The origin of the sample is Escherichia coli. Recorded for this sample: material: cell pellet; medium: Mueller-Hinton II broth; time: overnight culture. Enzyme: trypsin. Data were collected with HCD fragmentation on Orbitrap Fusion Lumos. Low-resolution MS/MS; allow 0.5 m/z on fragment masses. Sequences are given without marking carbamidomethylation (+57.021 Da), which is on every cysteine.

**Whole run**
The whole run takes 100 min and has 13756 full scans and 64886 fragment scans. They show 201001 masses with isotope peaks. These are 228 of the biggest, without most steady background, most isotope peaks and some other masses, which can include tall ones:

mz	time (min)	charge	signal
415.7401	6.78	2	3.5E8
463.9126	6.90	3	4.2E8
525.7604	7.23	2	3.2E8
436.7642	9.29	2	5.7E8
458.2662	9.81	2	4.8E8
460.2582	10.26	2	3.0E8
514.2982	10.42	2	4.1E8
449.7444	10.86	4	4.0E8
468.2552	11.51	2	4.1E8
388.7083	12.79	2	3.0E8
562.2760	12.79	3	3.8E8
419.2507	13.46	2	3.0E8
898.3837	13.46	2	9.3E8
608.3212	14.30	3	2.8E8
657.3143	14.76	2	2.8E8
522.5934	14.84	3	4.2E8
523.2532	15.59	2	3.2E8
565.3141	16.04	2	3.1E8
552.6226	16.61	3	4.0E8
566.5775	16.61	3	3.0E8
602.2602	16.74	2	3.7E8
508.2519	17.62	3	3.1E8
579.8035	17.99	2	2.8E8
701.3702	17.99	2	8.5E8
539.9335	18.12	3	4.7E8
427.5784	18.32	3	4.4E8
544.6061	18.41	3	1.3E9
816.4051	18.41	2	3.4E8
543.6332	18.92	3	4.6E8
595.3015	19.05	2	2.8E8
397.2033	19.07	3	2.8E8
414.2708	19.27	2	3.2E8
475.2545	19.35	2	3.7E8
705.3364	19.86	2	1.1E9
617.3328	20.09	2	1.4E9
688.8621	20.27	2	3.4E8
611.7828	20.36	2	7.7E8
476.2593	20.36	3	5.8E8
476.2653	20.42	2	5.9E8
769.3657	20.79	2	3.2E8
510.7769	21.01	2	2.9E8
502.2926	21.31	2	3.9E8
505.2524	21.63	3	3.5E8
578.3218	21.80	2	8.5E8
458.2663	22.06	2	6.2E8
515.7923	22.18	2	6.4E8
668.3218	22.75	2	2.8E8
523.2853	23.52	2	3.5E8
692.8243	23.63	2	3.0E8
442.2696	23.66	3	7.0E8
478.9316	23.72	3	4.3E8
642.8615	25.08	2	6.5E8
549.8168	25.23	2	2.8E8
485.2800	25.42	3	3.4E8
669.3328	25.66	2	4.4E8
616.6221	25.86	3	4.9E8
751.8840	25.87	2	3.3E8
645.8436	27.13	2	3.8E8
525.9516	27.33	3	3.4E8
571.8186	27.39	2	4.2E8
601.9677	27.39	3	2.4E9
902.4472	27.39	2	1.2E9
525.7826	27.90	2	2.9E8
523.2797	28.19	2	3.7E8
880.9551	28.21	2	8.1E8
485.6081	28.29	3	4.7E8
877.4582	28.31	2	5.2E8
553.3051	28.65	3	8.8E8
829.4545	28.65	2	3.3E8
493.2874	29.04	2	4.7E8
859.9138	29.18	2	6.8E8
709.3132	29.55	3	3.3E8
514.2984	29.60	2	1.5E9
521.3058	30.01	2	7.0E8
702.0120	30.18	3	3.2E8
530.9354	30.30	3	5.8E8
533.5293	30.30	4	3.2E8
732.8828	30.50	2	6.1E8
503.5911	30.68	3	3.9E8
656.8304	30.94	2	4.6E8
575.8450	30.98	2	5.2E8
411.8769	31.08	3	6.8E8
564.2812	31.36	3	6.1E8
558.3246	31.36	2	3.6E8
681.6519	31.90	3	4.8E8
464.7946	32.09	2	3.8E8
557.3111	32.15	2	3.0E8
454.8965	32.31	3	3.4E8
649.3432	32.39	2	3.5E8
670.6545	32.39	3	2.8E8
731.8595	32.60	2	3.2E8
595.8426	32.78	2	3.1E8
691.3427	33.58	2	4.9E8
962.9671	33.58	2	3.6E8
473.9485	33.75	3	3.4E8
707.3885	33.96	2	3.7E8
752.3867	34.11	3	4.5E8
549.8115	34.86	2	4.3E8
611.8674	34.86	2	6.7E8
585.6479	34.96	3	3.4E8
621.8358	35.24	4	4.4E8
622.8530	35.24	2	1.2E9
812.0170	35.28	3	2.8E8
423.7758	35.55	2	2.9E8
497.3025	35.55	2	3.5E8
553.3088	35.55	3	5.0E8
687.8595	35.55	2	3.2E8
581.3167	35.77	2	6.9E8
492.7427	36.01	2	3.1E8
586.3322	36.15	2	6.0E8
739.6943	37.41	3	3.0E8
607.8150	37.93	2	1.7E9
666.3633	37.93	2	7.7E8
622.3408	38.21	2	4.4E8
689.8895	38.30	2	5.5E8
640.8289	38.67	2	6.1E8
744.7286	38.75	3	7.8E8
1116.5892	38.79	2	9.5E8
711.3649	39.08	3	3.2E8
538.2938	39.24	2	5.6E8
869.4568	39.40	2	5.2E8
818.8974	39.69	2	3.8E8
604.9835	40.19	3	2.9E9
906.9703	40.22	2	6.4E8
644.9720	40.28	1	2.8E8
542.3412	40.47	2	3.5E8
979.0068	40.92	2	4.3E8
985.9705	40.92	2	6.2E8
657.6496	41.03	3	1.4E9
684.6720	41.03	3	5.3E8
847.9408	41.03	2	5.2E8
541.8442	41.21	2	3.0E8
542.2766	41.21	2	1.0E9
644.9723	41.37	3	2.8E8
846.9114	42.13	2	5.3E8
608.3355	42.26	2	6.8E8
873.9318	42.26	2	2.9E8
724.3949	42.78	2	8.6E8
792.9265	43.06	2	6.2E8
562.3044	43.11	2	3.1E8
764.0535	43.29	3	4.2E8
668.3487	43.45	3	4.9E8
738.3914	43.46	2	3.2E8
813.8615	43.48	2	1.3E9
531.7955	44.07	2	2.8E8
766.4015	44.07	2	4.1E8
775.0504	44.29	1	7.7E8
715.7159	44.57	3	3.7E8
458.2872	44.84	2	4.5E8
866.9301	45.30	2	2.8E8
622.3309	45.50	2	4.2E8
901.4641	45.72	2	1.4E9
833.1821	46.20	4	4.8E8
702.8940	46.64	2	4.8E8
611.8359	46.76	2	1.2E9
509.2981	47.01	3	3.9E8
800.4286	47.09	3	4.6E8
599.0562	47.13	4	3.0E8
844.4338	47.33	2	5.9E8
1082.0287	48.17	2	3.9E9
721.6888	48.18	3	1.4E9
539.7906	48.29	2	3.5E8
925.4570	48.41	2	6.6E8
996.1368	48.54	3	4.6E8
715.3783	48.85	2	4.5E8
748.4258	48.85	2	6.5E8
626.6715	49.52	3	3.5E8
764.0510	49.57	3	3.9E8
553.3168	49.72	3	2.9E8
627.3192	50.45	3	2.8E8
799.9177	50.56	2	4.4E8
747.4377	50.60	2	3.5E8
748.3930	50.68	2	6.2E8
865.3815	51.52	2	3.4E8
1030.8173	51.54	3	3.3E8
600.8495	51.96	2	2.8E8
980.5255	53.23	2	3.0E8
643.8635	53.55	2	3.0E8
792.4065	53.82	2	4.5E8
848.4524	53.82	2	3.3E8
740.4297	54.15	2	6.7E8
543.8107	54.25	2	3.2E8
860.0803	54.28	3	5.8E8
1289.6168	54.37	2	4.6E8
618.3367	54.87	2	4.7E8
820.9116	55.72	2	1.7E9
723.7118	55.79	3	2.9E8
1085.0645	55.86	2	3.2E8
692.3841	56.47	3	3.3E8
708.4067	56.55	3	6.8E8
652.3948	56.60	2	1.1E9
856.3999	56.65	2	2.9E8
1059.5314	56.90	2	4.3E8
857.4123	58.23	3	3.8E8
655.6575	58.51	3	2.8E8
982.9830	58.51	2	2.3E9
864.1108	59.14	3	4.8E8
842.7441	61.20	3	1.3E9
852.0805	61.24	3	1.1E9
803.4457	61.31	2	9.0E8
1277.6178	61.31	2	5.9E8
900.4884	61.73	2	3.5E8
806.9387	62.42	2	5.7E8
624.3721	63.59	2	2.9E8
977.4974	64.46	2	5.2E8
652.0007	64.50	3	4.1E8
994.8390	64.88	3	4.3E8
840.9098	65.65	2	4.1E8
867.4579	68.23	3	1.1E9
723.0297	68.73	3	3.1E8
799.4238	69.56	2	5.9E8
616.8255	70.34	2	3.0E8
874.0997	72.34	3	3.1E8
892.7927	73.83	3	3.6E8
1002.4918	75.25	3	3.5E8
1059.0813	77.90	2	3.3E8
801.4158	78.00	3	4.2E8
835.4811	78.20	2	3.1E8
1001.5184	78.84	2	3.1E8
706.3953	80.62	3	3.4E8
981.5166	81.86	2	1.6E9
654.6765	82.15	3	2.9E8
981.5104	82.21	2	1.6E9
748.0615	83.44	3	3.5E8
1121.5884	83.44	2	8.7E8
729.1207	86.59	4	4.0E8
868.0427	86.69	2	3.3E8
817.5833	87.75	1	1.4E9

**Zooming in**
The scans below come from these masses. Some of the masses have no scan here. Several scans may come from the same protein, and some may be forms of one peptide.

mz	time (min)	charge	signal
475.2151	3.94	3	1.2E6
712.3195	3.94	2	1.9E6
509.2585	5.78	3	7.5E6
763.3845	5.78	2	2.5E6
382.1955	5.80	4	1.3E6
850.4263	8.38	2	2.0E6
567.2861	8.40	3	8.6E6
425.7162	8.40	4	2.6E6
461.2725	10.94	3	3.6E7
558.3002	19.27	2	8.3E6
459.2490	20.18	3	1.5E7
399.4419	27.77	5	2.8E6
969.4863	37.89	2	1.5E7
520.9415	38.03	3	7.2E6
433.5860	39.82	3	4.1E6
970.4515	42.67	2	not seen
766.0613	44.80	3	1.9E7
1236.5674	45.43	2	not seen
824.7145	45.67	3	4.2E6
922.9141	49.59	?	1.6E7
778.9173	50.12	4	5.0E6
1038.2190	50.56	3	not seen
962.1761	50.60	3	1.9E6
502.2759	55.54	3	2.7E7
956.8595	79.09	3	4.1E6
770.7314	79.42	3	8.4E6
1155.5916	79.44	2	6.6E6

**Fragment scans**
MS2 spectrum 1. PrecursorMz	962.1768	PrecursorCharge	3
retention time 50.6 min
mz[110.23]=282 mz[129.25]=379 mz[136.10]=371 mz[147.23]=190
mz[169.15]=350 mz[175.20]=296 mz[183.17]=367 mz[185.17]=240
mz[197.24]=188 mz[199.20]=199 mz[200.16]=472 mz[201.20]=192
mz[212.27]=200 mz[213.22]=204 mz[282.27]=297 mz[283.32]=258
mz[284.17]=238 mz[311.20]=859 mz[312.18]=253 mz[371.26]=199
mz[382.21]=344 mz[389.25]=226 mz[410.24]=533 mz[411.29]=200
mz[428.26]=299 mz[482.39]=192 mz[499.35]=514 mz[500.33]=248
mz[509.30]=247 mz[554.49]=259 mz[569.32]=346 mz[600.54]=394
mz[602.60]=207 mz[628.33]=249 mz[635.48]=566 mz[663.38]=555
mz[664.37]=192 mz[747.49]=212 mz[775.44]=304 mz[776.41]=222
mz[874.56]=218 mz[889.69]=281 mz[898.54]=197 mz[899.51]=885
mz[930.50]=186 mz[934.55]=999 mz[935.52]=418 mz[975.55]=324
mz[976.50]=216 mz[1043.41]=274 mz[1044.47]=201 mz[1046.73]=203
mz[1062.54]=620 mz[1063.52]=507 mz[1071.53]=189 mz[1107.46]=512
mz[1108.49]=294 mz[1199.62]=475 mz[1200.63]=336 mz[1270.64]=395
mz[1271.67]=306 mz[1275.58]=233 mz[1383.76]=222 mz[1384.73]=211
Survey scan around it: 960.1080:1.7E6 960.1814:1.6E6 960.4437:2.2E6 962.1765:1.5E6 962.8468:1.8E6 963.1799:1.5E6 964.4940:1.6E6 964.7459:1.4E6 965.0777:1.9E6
Best hit: [-17.0265]-QAQVVM[+15.9949]HDQAPALIIAHSTVFEPVRK (almost certain, 99%)
Source protein: Dipeptide-binding protein (dppA, P23847)
What each peak is: y1 at 147.23 | b2 at 183.17 | b3 at 311.20 | a4 at 382.21 | b4 at 410.24 | b4 isotope at 411.29 | y4-NH3 at 482.39 | y4 at 499.35 | b5 at 509.30 | b10++ at 554.49 | y10++ at 600.54 | y5 at 628.33 | y6 at 775.44 | y7 at 874.56 | y16++ at 889.69 | y8 at 975.55 | y8 isotope at 976.50 | y19++ or b20-H2O++ at 1046.73 | y9 at 1062.54 | y9 isotope at 1063.52 | b10 at 1107.46 | b10 isotope at 1108.49 | y10 at 1199.62 | y10 isotope at 1200.63 | y11 at 1270.64 | y11 isotope at 1271.67 | b12 at 1275.58 | y12 at 1383.76 | y12 isotope at 1384.73

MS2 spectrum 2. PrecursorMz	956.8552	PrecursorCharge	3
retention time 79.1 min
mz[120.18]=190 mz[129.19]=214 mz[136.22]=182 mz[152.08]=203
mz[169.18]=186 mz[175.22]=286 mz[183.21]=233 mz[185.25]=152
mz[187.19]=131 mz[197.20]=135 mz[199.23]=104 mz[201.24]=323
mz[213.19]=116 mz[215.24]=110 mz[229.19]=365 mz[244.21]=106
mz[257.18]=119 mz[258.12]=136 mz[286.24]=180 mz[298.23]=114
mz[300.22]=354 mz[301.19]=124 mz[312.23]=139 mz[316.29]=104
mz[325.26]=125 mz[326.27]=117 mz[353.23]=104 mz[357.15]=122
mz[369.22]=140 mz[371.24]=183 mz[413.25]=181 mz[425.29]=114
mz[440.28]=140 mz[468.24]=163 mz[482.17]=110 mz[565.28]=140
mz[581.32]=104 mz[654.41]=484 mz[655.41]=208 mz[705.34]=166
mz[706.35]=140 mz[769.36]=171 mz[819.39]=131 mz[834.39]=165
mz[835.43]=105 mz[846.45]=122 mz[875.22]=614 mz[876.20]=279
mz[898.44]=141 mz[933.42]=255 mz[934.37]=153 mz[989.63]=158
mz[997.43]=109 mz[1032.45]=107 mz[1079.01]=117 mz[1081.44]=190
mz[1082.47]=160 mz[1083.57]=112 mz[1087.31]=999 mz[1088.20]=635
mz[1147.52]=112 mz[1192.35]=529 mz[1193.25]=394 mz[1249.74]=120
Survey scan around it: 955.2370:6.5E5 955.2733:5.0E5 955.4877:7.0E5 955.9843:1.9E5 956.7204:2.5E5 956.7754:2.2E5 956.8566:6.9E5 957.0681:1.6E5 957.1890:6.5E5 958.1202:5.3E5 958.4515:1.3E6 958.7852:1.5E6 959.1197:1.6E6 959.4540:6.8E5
Best hit: DLAAN[+0.9840]PIPVLDGELVGALRPSDAPLTPR (less likely, 25%)
Source protein: FMN-dependent NADH:quinone oxidoreductase (azoR, P41407), if the peptide is right
What each peak is: y1 at 175.22 | y3++ at 187.19 | a2 at 201.24 | b2 at 229.19 | b3 at 300.22 | b4-H2O at 353.23 | b4 at 371.24 | b5-H2O or y4-H2O at 468.24 | b6-H2O at 565.28 | y6 at 654.41 | y6 isotope at 655.41 | y7 at 769.36 | y16++ at 846.45 | y17++ at 875.22 | y21++ at 1087.31 | y23++ or b24++ at 1192.35 | y24++ at 1249.74

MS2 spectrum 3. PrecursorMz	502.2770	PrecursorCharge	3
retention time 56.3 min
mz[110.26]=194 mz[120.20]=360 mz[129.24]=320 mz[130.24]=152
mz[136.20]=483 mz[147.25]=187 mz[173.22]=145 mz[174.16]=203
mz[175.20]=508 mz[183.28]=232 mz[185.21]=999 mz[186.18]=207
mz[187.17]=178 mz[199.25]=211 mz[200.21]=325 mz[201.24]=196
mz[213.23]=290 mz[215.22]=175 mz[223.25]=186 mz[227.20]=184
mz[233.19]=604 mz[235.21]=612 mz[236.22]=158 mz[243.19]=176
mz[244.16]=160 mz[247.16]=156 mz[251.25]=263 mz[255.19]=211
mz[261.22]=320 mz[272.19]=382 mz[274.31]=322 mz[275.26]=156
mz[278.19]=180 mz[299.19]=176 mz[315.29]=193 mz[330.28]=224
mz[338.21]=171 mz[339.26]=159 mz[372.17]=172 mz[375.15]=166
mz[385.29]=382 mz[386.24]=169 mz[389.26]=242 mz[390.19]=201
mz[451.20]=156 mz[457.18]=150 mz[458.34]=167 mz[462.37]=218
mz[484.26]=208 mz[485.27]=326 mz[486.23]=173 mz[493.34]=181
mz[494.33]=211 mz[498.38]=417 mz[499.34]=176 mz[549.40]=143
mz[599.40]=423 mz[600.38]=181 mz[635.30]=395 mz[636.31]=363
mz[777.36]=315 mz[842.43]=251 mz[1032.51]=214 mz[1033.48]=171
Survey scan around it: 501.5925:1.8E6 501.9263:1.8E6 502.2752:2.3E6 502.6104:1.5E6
Best hit: not identified

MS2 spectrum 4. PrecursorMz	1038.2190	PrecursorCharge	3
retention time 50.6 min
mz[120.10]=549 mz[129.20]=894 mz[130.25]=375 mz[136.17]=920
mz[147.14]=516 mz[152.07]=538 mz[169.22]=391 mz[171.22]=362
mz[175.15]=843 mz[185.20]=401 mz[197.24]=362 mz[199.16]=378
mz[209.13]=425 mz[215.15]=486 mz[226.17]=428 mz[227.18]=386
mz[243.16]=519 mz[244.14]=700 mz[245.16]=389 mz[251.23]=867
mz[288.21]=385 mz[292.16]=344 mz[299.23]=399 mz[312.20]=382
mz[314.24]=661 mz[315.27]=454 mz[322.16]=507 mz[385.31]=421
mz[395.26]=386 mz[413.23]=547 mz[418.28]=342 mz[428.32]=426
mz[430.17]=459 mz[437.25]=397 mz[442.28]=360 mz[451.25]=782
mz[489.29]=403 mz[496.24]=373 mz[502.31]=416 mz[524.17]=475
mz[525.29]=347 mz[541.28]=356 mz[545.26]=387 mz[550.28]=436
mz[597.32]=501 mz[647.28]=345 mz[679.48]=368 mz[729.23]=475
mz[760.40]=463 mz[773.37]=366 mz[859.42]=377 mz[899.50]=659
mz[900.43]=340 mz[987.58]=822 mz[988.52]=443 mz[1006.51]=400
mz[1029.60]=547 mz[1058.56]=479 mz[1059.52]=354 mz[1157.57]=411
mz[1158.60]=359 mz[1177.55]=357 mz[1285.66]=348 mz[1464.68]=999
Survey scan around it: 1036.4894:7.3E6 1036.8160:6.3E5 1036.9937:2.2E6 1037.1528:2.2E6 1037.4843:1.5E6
Best hit: SGFINKEGTRPAVVIPTNEELVIAQDASR picked at isotope +1 (more likely than not, 80%)
Source protein: Acetate kinase (ackA, P0A6A5), if the peptide is right
What each peak is: immonium F at 120.10 | y1 at 175.15 | b3 at 292.16 | b15+++ at 524.17 | y6 or b6 at 647.28 | b13++ at 679.48 | b14++ at 729.23 | y7 at 760.40 | y8 at 859.42 | b19++ at 1006.51

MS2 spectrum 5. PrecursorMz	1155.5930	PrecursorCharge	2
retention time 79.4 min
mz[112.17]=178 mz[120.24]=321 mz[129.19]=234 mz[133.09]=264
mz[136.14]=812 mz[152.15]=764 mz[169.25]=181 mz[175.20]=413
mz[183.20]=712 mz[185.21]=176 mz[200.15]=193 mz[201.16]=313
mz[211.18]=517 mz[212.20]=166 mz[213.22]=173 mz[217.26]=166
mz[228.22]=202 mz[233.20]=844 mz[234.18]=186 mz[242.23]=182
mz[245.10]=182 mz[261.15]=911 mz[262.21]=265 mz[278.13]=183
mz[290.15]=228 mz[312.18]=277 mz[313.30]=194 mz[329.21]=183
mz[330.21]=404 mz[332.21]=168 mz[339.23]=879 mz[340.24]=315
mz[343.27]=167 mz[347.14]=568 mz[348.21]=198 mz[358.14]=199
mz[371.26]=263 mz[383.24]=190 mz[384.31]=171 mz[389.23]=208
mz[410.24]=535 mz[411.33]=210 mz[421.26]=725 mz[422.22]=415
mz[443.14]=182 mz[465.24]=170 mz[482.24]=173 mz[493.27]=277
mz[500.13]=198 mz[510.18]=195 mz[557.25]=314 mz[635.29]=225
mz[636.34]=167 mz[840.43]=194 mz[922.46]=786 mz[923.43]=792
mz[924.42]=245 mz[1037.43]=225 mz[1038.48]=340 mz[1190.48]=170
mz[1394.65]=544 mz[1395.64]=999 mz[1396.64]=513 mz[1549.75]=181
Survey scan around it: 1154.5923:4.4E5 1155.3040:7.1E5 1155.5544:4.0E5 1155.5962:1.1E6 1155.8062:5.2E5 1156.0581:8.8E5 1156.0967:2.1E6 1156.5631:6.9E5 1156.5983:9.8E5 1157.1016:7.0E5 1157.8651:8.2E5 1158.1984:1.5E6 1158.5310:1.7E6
Best hit: LFVPLQAM[+15.9949]PFIDGTEVDFVR (highly likely, 90%)
Source protein: Iron-sulfur cluster assembly protein SufA (sufA, P77667)
What each peak is: immonium F at 120.24 | y1 at 175.20 | a2 at 233.20 | b2 at 261.15 | a3 at 332.21 | y3 at 421.26 | y5 at 635.29 | y8 at 922.46 | y9 at 1037.43 | y12 at 1394.65

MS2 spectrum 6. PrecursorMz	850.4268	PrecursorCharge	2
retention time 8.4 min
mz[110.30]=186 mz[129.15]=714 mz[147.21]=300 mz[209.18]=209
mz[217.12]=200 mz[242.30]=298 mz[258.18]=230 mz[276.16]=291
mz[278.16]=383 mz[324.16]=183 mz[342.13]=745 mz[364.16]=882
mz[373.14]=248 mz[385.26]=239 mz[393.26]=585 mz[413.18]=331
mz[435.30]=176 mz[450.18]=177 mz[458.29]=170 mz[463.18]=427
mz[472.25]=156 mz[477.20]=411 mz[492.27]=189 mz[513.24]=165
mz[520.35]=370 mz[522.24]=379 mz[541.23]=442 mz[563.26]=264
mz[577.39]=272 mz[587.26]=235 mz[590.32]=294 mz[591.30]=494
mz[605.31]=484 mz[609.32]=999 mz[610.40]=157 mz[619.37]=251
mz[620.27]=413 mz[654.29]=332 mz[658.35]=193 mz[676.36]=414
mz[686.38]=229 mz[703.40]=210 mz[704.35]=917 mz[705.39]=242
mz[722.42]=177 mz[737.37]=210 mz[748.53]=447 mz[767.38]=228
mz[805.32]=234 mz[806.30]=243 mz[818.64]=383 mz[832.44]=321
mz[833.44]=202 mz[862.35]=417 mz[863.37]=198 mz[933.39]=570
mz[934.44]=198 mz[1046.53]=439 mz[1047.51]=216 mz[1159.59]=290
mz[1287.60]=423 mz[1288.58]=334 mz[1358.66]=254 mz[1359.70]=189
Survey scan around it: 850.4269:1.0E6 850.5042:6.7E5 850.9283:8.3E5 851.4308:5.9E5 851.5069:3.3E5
Best hit: M[+15.9949]GHAGAIIAGGKGTADEK (almost certain, 99%)
Source protein: Succinate--CoA ligase [ADP-forming] subunit alpha (sucD, P0AGF1)
What each peak is: y1-H2O at 129.15 | y1 at 147.21 | y2-H2O at 258.18 | y2 at 276.16 | b3-H2O at 324.16 | b3 at 342.13 | y3-H2O at 373.14 | b4 at 413.18 | y10-H2O++ at 458.29 | a6 at 513.24 | b6 at 541.23 | y5 at 563.26 | y6 at 620.27 | b7 at 654.29 | y16++ or y7 at 748.53 | b8 at 767.38 | y8 at 805.32 | y9 at 862.35 | y9 isotope at 863.37 | y10 at 933.39 | y11 at 1046.53 | y11 isotope at 1047.51 | y12 at 1159.59 | y14 at 1287.60 | y14 isotope at 1288.58 | y15 at 1358.66 | y15 isotope at 1359.70

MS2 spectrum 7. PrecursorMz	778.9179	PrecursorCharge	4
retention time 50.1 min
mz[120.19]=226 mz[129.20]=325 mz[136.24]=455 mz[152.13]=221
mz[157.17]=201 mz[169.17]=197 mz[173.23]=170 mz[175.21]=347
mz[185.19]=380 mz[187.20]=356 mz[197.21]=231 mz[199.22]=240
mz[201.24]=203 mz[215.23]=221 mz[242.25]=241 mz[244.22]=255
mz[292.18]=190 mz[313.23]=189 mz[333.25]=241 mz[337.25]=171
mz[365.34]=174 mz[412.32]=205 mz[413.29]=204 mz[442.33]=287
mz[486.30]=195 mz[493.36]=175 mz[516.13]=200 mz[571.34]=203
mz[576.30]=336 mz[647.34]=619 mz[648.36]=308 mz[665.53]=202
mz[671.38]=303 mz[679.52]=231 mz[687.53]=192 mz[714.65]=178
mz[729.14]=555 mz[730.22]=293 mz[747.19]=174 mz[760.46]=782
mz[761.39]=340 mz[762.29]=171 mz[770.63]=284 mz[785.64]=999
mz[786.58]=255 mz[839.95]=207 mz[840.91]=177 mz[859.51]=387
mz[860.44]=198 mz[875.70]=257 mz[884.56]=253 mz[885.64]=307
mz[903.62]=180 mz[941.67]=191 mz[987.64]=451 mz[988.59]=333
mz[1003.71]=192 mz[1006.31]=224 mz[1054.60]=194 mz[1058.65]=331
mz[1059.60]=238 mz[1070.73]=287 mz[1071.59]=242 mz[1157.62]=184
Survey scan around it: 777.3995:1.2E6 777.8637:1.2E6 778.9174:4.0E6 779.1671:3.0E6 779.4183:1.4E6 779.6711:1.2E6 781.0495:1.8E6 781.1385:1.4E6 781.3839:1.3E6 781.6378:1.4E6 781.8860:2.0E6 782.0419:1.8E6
Best hit: SGFINKEGTRPAVVIPTNEELVIAQDASR picked at isotope +1 (highly likely, 90%)
Source protein: Acetate kinase (ackA, P0A6A5)
What each peak is: immonium F at 120.19 | y1-H2O at 157.17 | y1 at 175.21 | b3 at 292.18 | y3 at 333.25 | y5 at 576.30 | y6 or b6 at 647.34 | b19+++ at 671.38 | b13++ at 679.52 | b14++ at 729.14 | y7 at 760.46 | y7 isotope at 761.39 | b15++ at 785.64 | y8 at 859.51 | y8 isotope at 860.44 | b17-H2O++ at 875.70 | b17++ at 884.56 | b18++ at 941.67 | b19++ at 1006.31 | b20++ at 1070.73

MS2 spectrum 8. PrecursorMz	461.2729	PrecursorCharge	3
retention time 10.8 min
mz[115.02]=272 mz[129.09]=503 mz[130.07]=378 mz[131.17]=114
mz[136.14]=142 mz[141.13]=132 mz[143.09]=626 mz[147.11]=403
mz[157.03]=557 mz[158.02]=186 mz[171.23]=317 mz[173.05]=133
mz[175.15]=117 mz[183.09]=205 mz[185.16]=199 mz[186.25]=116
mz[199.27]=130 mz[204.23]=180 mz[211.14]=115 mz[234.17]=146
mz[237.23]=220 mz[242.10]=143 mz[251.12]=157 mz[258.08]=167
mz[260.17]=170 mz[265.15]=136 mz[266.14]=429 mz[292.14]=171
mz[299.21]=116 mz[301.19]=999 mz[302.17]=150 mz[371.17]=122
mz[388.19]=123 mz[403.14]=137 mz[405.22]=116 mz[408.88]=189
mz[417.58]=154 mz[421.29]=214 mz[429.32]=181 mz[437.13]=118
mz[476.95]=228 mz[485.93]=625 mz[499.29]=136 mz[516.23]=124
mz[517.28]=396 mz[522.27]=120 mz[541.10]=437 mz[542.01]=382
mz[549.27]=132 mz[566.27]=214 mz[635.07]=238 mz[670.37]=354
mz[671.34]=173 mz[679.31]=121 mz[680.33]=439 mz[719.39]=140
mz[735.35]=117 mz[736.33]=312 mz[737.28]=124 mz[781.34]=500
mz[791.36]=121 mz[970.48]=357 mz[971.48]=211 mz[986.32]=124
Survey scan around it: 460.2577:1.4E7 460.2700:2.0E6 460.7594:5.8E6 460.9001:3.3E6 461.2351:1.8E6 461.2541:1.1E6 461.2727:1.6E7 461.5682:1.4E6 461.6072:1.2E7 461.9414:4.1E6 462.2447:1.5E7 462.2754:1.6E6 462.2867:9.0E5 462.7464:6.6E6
Best hit: IGIQPGHIHKPGK (almost certain, 99%)
Source protein: Succinate--CoA ligase [ADP-forming] subunit alpha (sucD, P0AGF1)
What each peak is: y1-H2O at 129.09 | a2 at 143.09 | y1 at 147.11 | b2 at 171.23 | y2 at 204.23 | b3-H2O at 266.14 | y8+++ at 292.14 | y3 at 301.19 | y7++ or b8++ at 408.88 | y4 at 429.32 | y8++ at 437.13 | y9++ at 485.93 | b10++ at 541.10 | y5-NH3 or b6-NH3 at 549.27 | y5 or b6 at 566.27 | y12++ at 635.07 | y6 at 679.31 | y9 at 970.48 | y9 isotope at 971.48

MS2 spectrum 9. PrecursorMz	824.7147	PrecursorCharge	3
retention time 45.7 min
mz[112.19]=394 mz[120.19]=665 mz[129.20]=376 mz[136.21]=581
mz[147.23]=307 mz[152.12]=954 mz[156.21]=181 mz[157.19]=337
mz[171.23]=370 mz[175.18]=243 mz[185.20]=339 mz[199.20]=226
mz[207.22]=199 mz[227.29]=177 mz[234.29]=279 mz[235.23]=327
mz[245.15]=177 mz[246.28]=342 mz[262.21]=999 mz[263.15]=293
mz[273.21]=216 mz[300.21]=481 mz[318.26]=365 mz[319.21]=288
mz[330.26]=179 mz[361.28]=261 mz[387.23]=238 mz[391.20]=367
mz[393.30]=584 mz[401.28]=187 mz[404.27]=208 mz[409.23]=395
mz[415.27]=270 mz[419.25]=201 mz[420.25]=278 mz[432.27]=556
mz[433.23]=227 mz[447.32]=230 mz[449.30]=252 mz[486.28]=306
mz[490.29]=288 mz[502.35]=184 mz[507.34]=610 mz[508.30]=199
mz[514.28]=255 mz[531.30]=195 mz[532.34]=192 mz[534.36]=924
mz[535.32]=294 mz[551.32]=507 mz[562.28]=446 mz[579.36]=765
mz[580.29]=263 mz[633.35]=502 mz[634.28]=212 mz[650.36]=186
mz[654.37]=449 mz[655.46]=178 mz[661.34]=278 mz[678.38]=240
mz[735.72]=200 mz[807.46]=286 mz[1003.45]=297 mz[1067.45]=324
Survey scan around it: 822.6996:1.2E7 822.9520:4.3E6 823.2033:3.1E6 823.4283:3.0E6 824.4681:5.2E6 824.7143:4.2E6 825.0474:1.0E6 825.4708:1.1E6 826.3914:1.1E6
Best hit: ALDFIGAM[+15.9949]DVSAPTPSSM[+15.9949]NESTAK (highly likely, 90%)
Source protein: Uncharacterized protein YoaC (yoaC, P64491)
What each peak is: immonium F at 120.19 | y1-H2O at 129.20 | y1 at 147.23 | a2 at 157.19 | b2 at 185.20 | b3 at 300.21 | a4 at 419.25 | b4 at 447.32 | y10++ at 534.36 | y12++ at 633.35 | a8 at 807.46 | y10 at 1067.45

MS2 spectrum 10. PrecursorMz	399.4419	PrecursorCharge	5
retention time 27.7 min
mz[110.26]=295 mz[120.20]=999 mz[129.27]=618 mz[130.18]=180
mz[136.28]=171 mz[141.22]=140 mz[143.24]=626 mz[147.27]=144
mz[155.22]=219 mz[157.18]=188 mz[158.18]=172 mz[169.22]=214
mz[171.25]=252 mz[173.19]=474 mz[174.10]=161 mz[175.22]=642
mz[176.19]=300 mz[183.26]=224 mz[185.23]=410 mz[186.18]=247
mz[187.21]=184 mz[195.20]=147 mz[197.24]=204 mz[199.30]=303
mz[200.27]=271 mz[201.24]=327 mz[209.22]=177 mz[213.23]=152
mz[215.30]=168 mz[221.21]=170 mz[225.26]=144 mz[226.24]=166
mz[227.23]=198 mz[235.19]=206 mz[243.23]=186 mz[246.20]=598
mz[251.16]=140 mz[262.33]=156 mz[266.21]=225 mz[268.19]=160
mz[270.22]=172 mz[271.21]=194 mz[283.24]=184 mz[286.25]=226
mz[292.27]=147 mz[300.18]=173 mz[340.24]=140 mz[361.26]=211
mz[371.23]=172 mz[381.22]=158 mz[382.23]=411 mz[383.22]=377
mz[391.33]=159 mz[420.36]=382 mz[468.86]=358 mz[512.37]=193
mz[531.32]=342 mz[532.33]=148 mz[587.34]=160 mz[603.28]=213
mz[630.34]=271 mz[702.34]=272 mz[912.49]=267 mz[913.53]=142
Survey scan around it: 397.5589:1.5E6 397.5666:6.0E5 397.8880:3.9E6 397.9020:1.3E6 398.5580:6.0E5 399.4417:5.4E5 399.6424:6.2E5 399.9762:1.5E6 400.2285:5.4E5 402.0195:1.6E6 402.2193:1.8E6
Best hit: IGIQPGHIHKPGKVGIVSR (highly likely, 90%)
Source protein: Succinate--CoA ligase [ADP-forming] subunit alpha (sucD, P0AGF1)
What each peak is: a2 at 143.24 | y1-H2O at 157.18 | b2 at 171.25 | y1 at 175.22 | y2 at 262.33 | b3-H2O or y5++ at 266.21 | y3 at 361.26 | y5 at 531.32 | y5 isotope at 532.33 | y6 at 630.34 | y9 at 912.49 | y9 isotope at 913.53

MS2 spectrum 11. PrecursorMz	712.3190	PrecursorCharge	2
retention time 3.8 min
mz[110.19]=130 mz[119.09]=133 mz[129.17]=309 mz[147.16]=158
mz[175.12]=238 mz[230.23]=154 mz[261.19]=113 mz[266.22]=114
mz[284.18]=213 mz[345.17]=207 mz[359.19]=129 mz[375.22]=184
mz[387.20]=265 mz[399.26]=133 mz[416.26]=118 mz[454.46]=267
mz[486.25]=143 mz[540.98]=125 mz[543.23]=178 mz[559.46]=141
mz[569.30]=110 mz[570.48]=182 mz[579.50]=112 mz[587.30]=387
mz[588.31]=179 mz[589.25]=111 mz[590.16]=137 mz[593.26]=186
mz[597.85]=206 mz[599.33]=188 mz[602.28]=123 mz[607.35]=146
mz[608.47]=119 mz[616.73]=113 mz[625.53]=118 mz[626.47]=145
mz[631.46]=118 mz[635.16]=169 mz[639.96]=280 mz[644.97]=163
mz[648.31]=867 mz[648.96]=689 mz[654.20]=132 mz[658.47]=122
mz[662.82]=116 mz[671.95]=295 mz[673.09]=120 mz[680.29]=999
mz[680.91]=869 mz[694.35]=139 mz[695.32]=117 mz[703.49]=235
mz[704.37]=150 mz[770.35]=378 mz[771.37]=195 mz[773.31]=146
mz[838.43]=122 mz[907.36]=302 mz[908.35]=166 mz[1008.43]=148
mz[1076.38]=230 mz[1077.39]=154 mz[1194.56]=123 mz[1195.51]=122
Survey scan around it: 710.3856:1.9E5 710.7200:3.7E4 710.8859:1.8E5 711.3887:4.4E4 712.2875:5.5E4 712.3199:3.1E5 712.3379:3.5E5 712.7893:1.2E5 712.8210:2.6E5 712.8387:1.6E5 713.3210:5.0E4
Best hit: RDDVTPM[+15.9949]AM[+15.9949]GGNK (highly likely, 90%)
Source protein: D-cysteine desulfhydrase (dcyD, Q8XBC7)
What each peak is: a1 at 129.17 | y1 at 147.16 | y2 at 261.19 | a3 at 359.19 | y4 at 375.22 | b3 at 387.20 | b4 at 486.25 | b5-H2O at 569.30 | b5 at 587.30 | b5 isotope at 588.31 | y6 at 593.26 | parent-H2O++ at 703.49

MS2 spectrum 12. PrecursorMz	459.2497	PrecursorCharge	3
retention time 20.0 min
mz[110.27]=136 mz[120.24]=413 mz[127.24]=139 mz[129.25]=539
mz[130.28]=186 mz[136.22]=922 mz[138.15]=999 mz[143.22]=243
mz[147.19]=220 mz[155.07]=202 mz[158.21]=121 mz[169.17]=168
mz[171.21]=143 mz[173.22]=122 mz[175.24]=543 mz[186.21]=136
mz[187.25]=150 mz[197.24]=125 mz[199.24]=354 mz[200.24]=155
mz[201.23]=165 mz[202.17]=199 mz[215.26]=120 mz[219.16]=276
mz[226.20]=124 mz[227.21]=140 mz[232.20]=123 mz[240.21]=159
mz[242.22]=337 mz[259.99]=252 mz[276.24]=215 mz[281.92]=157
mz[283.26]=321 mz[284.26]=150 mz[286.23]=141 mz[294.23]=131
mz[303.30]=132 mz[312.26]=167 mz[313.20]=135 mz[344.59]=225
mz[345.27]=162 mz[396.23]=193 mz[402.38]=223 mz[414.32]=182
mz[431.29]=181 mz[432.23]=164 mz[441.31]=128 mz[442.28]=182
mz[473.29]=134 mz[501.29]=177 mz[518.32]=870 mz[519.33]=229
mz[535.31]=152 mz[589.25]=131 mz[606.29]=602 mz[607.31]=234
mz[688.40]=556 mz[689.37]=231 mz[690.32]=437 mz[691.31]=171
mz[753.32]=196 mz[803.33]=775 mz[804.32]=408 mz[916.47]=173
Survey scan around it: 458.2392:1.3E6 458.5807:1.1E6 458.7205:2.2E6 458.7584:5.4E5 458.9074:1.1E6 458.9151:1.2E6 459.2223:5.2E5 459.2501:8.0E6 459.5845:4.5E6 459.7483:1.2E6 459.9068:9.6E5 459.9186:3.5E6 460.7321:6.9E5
Best hit: AM[+15.9949]AGLIDGISQKR (almost certain, 99%)
Source protein: D-cysteine desulfhydrase (dcyD, Q8XBC7)
What each peak is: y1 at 175.24 | b2 at 219.16 | y2-NH3 at 286.23 | y2 at 303.30 | y7++ at 402.38 | y3-NH3 at 414.32 | y3 at 431.29 | b5-H2O at 442.28 | b10++ at 473.29 | y4-NH3 at 501.29 | y4 at 518.32 | y4 isotope at 519.33 | y6 or b7 at 688.40 | y7 at 803.33 | y7 isotope at 804.32 | y8 at 916.47

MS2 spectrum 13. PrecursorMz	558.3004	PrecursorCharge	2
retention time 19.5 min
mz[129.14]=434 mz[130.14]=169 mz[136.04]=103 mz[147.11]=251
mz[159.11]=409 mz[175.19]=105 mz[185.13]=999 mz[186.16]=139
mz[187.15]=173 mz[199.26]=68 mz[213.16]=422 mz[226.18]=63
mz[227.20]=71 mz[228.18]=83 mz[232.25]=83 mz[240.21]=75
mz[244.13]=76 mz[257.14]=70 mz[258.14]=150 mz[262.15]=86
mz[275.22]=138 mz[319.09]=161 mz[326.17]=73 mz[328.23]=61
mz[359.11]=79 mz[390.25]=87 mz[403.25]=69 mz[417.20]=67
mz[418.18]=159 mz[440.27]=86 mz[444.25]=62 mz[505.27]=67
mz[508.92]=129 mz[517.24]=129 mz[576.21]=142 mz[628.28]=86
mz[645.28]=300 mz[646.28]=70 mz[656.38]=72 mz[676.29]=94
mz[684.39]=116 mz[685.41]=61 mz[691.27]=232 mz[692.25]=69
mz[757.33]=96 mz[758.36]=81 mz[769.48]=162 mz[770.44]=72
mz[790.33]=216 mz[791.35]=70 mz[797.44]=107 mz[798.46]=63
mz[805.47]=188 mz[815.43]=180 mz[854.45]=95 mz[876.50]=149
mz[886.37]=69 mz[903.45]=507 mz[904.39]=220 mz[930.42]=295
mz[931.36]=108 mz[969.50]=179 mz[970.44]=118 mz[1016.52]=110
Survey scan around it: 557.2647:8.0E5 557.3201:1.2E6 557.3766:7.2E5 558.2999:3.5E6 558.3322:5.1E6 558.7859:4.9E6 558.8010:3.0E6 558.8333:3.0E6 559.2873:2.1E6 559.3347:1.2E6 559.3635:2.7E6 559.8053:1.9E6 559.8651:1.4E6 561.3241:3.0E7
Best hit: unidentified

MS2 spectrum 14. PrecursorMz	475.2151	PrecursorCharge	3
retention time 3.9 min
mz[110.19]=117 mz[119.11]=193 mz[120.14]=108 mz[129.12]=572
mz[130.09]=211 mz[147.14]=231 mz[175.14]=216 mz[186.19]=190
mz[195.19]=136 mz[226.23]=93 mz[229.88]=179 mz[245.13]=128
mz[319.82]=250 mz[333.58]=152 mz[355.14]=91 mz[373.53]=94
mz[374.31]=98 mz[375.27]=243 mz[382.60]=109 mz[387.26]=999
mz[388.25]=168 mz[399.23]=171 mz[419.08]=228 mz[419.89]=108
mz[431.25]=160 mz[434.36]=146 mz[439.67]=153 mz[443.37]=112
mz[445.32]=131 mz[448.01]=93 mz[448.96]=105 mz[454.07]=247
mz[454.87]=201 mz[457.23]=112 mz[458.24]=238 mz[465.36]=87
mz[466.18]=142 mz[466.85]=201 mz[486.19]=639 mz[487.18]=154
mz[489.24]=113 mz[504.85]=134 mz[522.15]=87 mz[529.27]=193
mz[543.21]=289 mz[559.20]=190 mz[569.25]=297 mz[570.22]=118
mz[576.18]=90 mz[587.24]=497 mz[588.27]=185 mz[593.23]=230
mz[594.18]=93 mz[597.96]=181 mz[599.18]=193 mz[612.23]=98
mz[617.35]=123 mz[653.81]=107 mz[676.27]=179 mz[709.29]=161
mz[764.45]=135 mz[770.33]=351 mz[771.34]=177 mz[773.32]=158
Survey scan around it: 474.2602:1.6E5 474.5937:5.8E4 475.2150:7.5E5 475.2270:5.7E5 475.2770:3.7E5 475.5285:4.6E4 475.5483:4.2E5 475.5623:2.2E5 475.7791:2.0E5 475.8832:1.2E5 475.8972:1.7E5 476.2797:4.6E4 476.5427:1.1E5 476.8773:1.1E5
Same neutral mass as scan 11, in a different charge state and at about the same time. Recurring here: scan 11's b3, b4, b5, y1, y4 and y6.
Best hit: RDDVTPM[+15.9949]AM[+15.9949]GGNK (almost certain, 99%)
Source protein: D-cysteine desulfhydrase (dcyD, Q8XBC7)
What each peak is: a1 or y1-H2O at 129.12 | y1 at 147.14 | y4 at 375.27 | b3 at 387.26 | b3 isotope at 388.25 | y8++ at 419.08 | a4 at 458.24 | b4 at 486.19 | b4 isotope at 487.18 | y5 at 522.15 | b5-H2O at 569.25 | b5 at 587.24 | b5 isotope at 588.27 | y6 at 593.23 | y6 isotope at 594.18

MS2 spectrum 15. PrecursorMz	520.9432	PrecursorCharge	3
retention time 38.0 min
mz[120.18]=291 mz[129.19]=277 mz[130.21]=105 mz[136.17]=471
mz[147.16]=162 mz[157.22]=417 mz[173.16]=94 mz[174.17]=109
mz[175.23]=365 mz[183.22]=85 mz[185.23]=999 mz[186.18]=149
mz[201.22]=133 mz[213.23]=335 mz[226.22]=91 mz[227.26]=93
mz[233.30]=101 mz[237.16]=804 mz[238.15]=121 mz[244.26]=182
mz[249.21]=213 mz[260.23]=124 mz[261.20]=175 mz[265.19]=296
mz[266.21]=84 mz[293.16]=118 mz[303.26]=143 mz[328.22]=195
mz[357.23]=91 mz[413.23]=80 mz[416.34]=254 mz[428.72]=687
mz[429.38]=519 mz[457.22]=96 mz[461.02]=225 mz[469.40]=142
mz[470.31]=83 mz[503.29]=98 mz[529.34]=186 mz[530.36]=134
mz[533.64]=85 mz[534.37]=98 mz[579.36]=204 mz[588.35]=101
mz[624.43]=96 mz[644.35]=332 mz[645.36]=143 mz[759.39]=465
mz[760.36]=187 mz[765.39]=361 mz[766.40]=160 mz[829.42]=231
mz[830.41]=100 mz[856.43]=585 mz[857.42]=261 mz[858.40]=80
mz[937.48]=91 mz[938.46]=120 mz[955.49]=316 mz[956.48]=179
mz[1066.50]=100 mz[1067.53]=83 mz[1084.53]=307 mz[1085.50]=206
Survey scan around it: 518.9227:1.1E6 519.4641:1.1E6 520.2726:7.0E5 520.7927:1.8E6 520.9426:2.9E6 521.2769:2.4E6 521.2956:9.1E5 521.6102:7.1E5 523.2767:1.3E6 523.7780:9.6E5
Best hit: IVTYEW[+3.9949]GEYLKR (highly likely, 90%)
Source protein: Dipeptide-binding protein (dppA, P23847)
What each peak is: immonium Y at 136.17 | y1 at 175.23 | a2 at 185.23 | b2 at 213.23 | y2 at 303.26 | y3 at 416.34 | y7-H2O++ at 469.40 | y4 at 579.36 | b5-H2O at 588.35 | y9++ at 624.43 | y6 at 765.39 | y6 isotope at 766.40 | y7-H2O at 937.48 | y7-NH3 at 938.46 | y7 at 955.49 | y7 isotope at 956.48 | y8-H2O at 1066.50 | y8-H2O isotope at 1067.53 | y8 at 1084.53 | y8 isotope at 1085.50

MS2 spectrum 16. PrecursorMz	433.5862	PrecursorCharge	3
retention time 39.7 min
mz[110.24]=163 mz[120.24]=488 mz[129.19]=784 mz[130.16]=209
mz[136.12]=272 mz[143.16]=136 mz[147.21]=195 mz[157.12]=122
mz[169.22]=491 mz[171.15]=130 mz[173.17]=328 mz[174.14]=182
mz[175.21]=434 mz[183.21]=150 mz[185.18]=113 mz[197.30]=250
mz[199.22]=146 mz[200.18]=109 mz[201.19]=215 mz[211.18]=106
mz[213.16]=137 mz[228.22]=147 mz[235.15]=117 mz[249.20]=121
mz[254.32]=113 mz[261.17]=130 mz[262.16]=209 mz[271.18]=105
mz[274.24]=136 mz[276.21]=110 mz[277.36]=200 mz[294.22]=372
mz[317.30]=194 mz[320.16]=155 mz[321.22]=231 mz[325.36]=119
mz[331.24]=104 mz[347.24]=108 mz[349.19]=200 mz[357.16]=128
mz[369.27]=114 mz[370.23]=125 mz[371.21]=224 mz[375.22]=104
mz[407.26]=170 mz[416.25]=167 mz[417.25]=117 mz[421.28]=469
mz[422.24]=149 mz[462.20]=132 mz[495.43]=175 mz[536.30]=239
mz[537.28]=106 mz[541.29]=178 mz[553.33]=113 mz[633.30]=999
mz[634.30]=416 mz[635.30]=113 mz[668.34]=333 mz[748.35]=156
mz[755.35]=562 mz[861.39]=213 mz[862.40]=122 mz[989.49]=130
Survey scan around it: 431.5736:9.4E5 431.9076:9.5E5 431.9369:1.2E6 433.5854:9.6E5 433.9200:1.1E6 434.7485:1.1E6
Best hit: LPVKLDPDFVR (almost certain, 99%)
Source protein: Uncharacterized protein GfcC (gfcC, P75883)
What each peak is: immonium F at 120.24 | y1-H2O at 157.12 | y1 at 175.21 | a2 at 183.21 | b2 at 211.18 | y2 at 274.24 | b5++ at 276.21 | y5++ at 317.30 | y3 at 421.28 | y3 isotope at 422.24 | y8++ at 495.43 | y4 at 536.30 | y4 isotope at 537.28 | y5 at 633.30 | y5 isotope at 634.30 | y6 at 748.35 | y7 at 861.39 | y7 isotope at 862.40 | y8 at 989.49

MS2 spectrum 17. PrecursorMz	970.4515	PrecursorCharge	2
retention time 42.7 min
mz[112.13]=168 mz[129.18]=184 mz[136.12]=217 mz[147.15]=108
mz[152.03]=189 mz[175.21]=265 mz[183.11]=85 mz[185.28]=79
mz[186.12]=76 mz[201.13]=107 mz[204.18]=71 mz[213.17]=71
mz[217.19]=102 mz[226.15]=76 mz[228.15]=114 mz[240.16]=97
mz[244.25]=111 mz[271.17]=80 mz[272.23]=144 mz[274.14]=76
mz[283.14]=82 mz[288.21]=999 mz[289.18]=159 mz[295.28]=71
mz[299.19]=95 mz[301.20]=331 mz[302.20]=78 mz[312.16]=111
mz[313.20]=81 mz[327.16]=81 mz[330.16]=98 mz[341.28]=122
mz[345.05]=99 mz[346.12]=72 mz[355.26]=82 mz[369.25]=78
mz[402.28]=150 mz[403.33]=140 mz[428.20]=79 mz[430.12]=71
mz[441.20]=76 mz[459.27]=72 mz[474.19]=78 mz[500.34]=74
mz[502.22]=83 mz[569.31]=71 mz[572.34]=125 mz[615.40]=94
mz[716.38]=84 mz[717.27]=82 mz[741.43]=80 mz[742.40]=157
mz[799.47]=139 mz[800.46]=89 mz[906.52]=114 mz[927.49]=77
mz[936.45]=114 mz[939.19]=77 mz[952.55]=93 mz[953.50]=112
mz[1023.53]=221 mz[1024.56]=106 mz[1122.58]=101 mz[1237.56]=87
Best hit: TDAGM[+15.9949]FDVSHM[+15.9949]TIVDLR (almost certain, 99%)
Source protein: Aminomethyltransferase (gcvT, P27248)
What each peak is: y1 at 175.21 | b2 at 217.19 | y2-NH3 or b3-NH3 at 271.17 | b3 or y2 at 288.21 | b4-H2O at 327.16 | b4 at 345.05 | b5-H2O at 474.19 | y4 at 502.22 | y5 at 615.40 | y6 at 716.38

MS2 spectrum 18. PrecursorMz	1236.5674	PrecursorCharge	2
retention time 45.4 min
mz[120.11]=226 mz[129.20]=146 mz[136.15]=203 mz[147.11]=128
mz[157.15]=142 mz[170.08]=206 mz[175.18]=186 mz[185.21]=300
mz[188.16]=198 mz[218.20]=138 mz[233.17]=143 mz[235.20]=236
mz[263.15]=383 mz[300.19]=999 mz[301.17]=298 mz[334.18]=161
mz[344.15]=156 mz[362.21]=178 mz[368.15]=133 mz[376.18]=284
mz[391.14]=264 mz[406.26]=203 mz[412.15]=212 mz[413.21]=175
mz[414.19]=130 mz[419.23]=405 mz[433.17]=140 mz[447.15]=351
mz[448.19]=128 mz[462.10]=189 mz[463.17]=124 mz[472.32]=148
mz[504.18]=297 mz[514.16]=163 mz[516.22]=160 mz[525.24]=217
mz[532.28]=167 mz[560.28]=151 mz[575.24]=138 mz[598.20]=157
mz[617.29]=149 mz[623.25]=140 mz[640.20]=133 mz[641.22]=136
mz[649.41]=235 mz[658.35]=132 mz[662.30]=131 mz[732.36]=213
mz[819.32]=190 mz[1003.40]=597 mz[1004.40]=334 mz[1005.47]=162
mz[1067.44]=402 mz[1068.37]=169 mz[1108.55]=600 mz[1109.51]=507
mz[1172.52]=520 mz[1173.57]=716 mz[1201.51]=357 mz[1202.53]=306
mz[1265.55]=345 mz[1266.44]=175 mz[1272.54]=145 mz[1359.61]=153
The same neutral mass as scan 9, in a different charge state and at about the same time. Shared peaks include that scan's b2, b3, b4, y1 and y10.
Best hit: ALDFIGAM[+15.9949]DVSAPTPSSM[+15.9949]NESTAK (almost certain, 99%)
Source protein: Uncharacterized protein YoaC (yoaC, P64491)
What each peak is: immonium F at 120.11 | y1-H2O at 129.20 | y1 at 147.11 | a2 at 157.15 | b2 at 185.21 | y2 at 218.20 | b3 at 300.19 | y4 at 406.26 | a4 at 419.23 | b4 at 447.15 | b4 isotope at 448.19 | a5 at 532.28 | b5 at 560.28 | b6 at 617.29 | y6 at 649.41 | y16++ at 819.32 | y10 at 1067.44 | y10 isotope at 1068.37 | a11 at 1108.55 | y23++ at 1201.51 | y12 at 1265.55 | y12 isotope at 1266.44

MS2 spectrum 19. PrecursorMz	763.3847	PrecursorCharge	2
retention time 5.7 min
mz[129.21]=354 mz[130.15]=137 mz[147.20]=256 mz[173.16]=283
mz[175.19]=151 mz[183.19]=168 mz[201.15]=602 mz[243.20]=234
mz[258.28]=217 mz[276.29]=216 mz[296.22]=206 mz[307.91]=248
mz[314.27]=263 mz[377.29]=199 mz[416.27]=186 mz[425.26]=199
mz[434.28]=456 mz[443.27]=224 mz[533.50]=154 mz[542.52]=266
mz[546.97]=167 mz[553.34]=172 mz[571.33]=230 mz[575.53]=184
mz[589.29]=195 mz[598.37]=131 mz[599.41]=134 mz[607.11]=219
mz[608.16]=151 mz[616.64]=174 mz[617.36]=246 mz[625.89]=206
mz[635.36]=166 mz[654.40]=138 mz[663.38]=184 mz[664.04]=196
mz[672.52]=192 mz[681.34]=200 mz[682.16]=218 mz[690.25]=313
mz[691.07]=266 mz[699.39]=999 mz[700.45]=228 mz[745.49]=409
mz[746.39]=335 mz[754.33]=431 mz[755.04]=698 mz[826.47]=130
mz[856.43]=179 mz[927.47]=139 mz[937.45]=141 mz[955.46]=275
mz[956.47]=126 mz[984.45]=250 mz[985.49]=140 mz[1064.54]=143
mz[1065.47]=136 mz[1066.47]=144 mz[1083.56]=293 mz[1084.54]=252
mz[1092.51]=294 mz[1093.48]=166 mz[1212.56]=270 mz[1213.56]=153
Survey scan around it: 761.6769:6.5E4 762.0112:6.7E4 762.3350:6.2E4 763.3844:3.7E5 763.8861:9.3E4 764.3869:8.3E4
Best hit: EALEVQREHGTEK (almost certain, 99%)
Source protein: Aminomethyltransferase (gcvT, P27248)
What each peak is: y1-H2O at 129.21 | y1 at 147.20 | a2 at 173.16 | b2-H2O at 183.19 | b2 at 201.15 | y2-H2O at 258.28 | y2 at 276.29 | b3-H2O at 296.22 | b3 at 314.27 | y3 at 377.29 | y4-H2O at 416.27 | b4-H2O at 425.26 | y4 at 434.28 | b4 at 443.27 | b5 or y9++ at 542.52 | y5-H2O at 553.34 | y5 at 571.33 | y10++ at 607.11 | y11++ at 663.38 | b12++ or y12-H2O++ at 690.25 | parent-H2O++ at 754.33 | b7 at 826.47 | y7 at 856.43 | b8-H2O at 937.45 | b8 at 955.46 | b8 isotope at 956.47 | y8 at 984.45 | y8 isotope at 985.49 | y9 at 1083.56 | y9 isotope at 1084.54 | b9 at 1092.51 | b9 isotope at 1093.48 | y10 at 1212.56 | y10 isotope at 1213.56

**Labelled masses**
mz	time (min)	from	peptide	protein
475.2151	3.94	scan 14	RDDVTPM[+15.9949]AM[+15.9949]GGNK	dcyD
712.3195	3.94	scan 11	RDDVTPM[+15.9949]AM[+15.9949]GGNK	dcyD
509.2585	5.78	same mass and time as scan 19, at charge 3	EALEVQREHGTEK	gcvT
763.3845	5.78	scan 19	EALEVQREHGTEK	gcvT
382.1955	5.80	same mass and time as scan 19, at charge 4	EALEVQREHGTEK	gcvT
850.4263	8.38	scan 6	M[+15.9949]GHAGAIIAGGKGTADEK	sucD
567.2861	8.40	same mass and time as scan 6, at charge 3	M[+15.9949]GHAGAIIAGGKGTADEK	sucD
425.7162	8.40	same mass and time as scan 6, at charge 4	M[+15.9949]GHAGAIIAGGKGTADEK	sucD
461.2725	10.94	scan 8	IGIQPGHIHKPGK	sucD
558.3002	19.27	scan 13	no label	-
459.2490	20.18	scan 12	AM[+15.9949]AGLIDGISQKR	dcyD
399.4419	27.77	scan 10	IGIQPGHIHKPGKVGIVSR	sucD
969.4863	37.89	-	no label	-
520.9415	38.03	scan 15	IVTYEW[+3.9949]GEYLKR	dppA
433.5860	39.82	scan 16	LPVKLDPDFVR	gfcC
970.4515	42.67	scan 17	TDAGM[+15.9949]FDVSHM[+15.9949]TIVDLR	gcvT
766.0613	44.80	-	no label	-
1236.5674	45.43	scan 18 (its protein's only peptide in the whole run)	ALDFIGAM[+15.9949]DVSAPTPSSM[+15.9949]NESTAK	yoaC (rests on one peptide)
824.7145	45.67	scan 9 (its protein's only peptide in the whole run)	ALDFIGAM[+15.9949]DVSAPTPSSM[+15.9949]NESTAK	yoaC (rests on one peptide)
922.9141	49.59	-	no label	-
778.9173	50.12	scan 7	SGFINKEGTRPAVVIPTNEELVIAQDASR picked at isotope +1	ackA
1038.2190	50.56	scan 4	SGFINKEGTRPAVVIPTNEELVIAQDASR picked at isotope +1 (uncertain)	ackA, if the peptide is right
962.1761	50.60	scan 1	[-17.0265]-QAQVVM[+15.9949]HDQAPALIIAHSTVFEPVRK	dppA
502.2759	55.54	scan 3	no label	-
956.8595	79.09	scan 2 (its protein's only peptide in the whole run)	DLAAN[+0.9840]PIPVLDGELVGALRPSDAPLTPR (only a guess)	azoR, if the peptide is right (rests on one peptide)
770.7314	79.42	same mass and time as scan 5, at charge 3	LFVPLQAM[+15.9949]PFIDGTEVDFVR	sufA
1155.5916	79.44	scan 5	LFVPLQAM[+15.9949]PFIDGTEVDFVR	sufA

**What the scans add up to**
- Scans 1 and 15: 2 peptides of Dipeptide-binding protein (dppA, P23847). These scans cover residues 409-420 and 489-514 of its 535 residues.
- Scans 6, 8 and 10: 3 peptides of Succinate--CoA ligase [ADP-forming] subunit alpha (sucD, P0AGF1). These scans cover residues 135-153 and 245-262 of its 289 residues.
- Scans 11, 12 and 14: 2 peptides of D-cysteine desulfhydrase (dcyD, Q8XBC7). These scans cover residues 39-51 and 291-303 of its 328 residues.
- Scans 17 and 19: 2 peptides of Aminomethyltransferase (gcvT, P27248). These scans cover residues 42-58 and 268-280 of its 364 residues.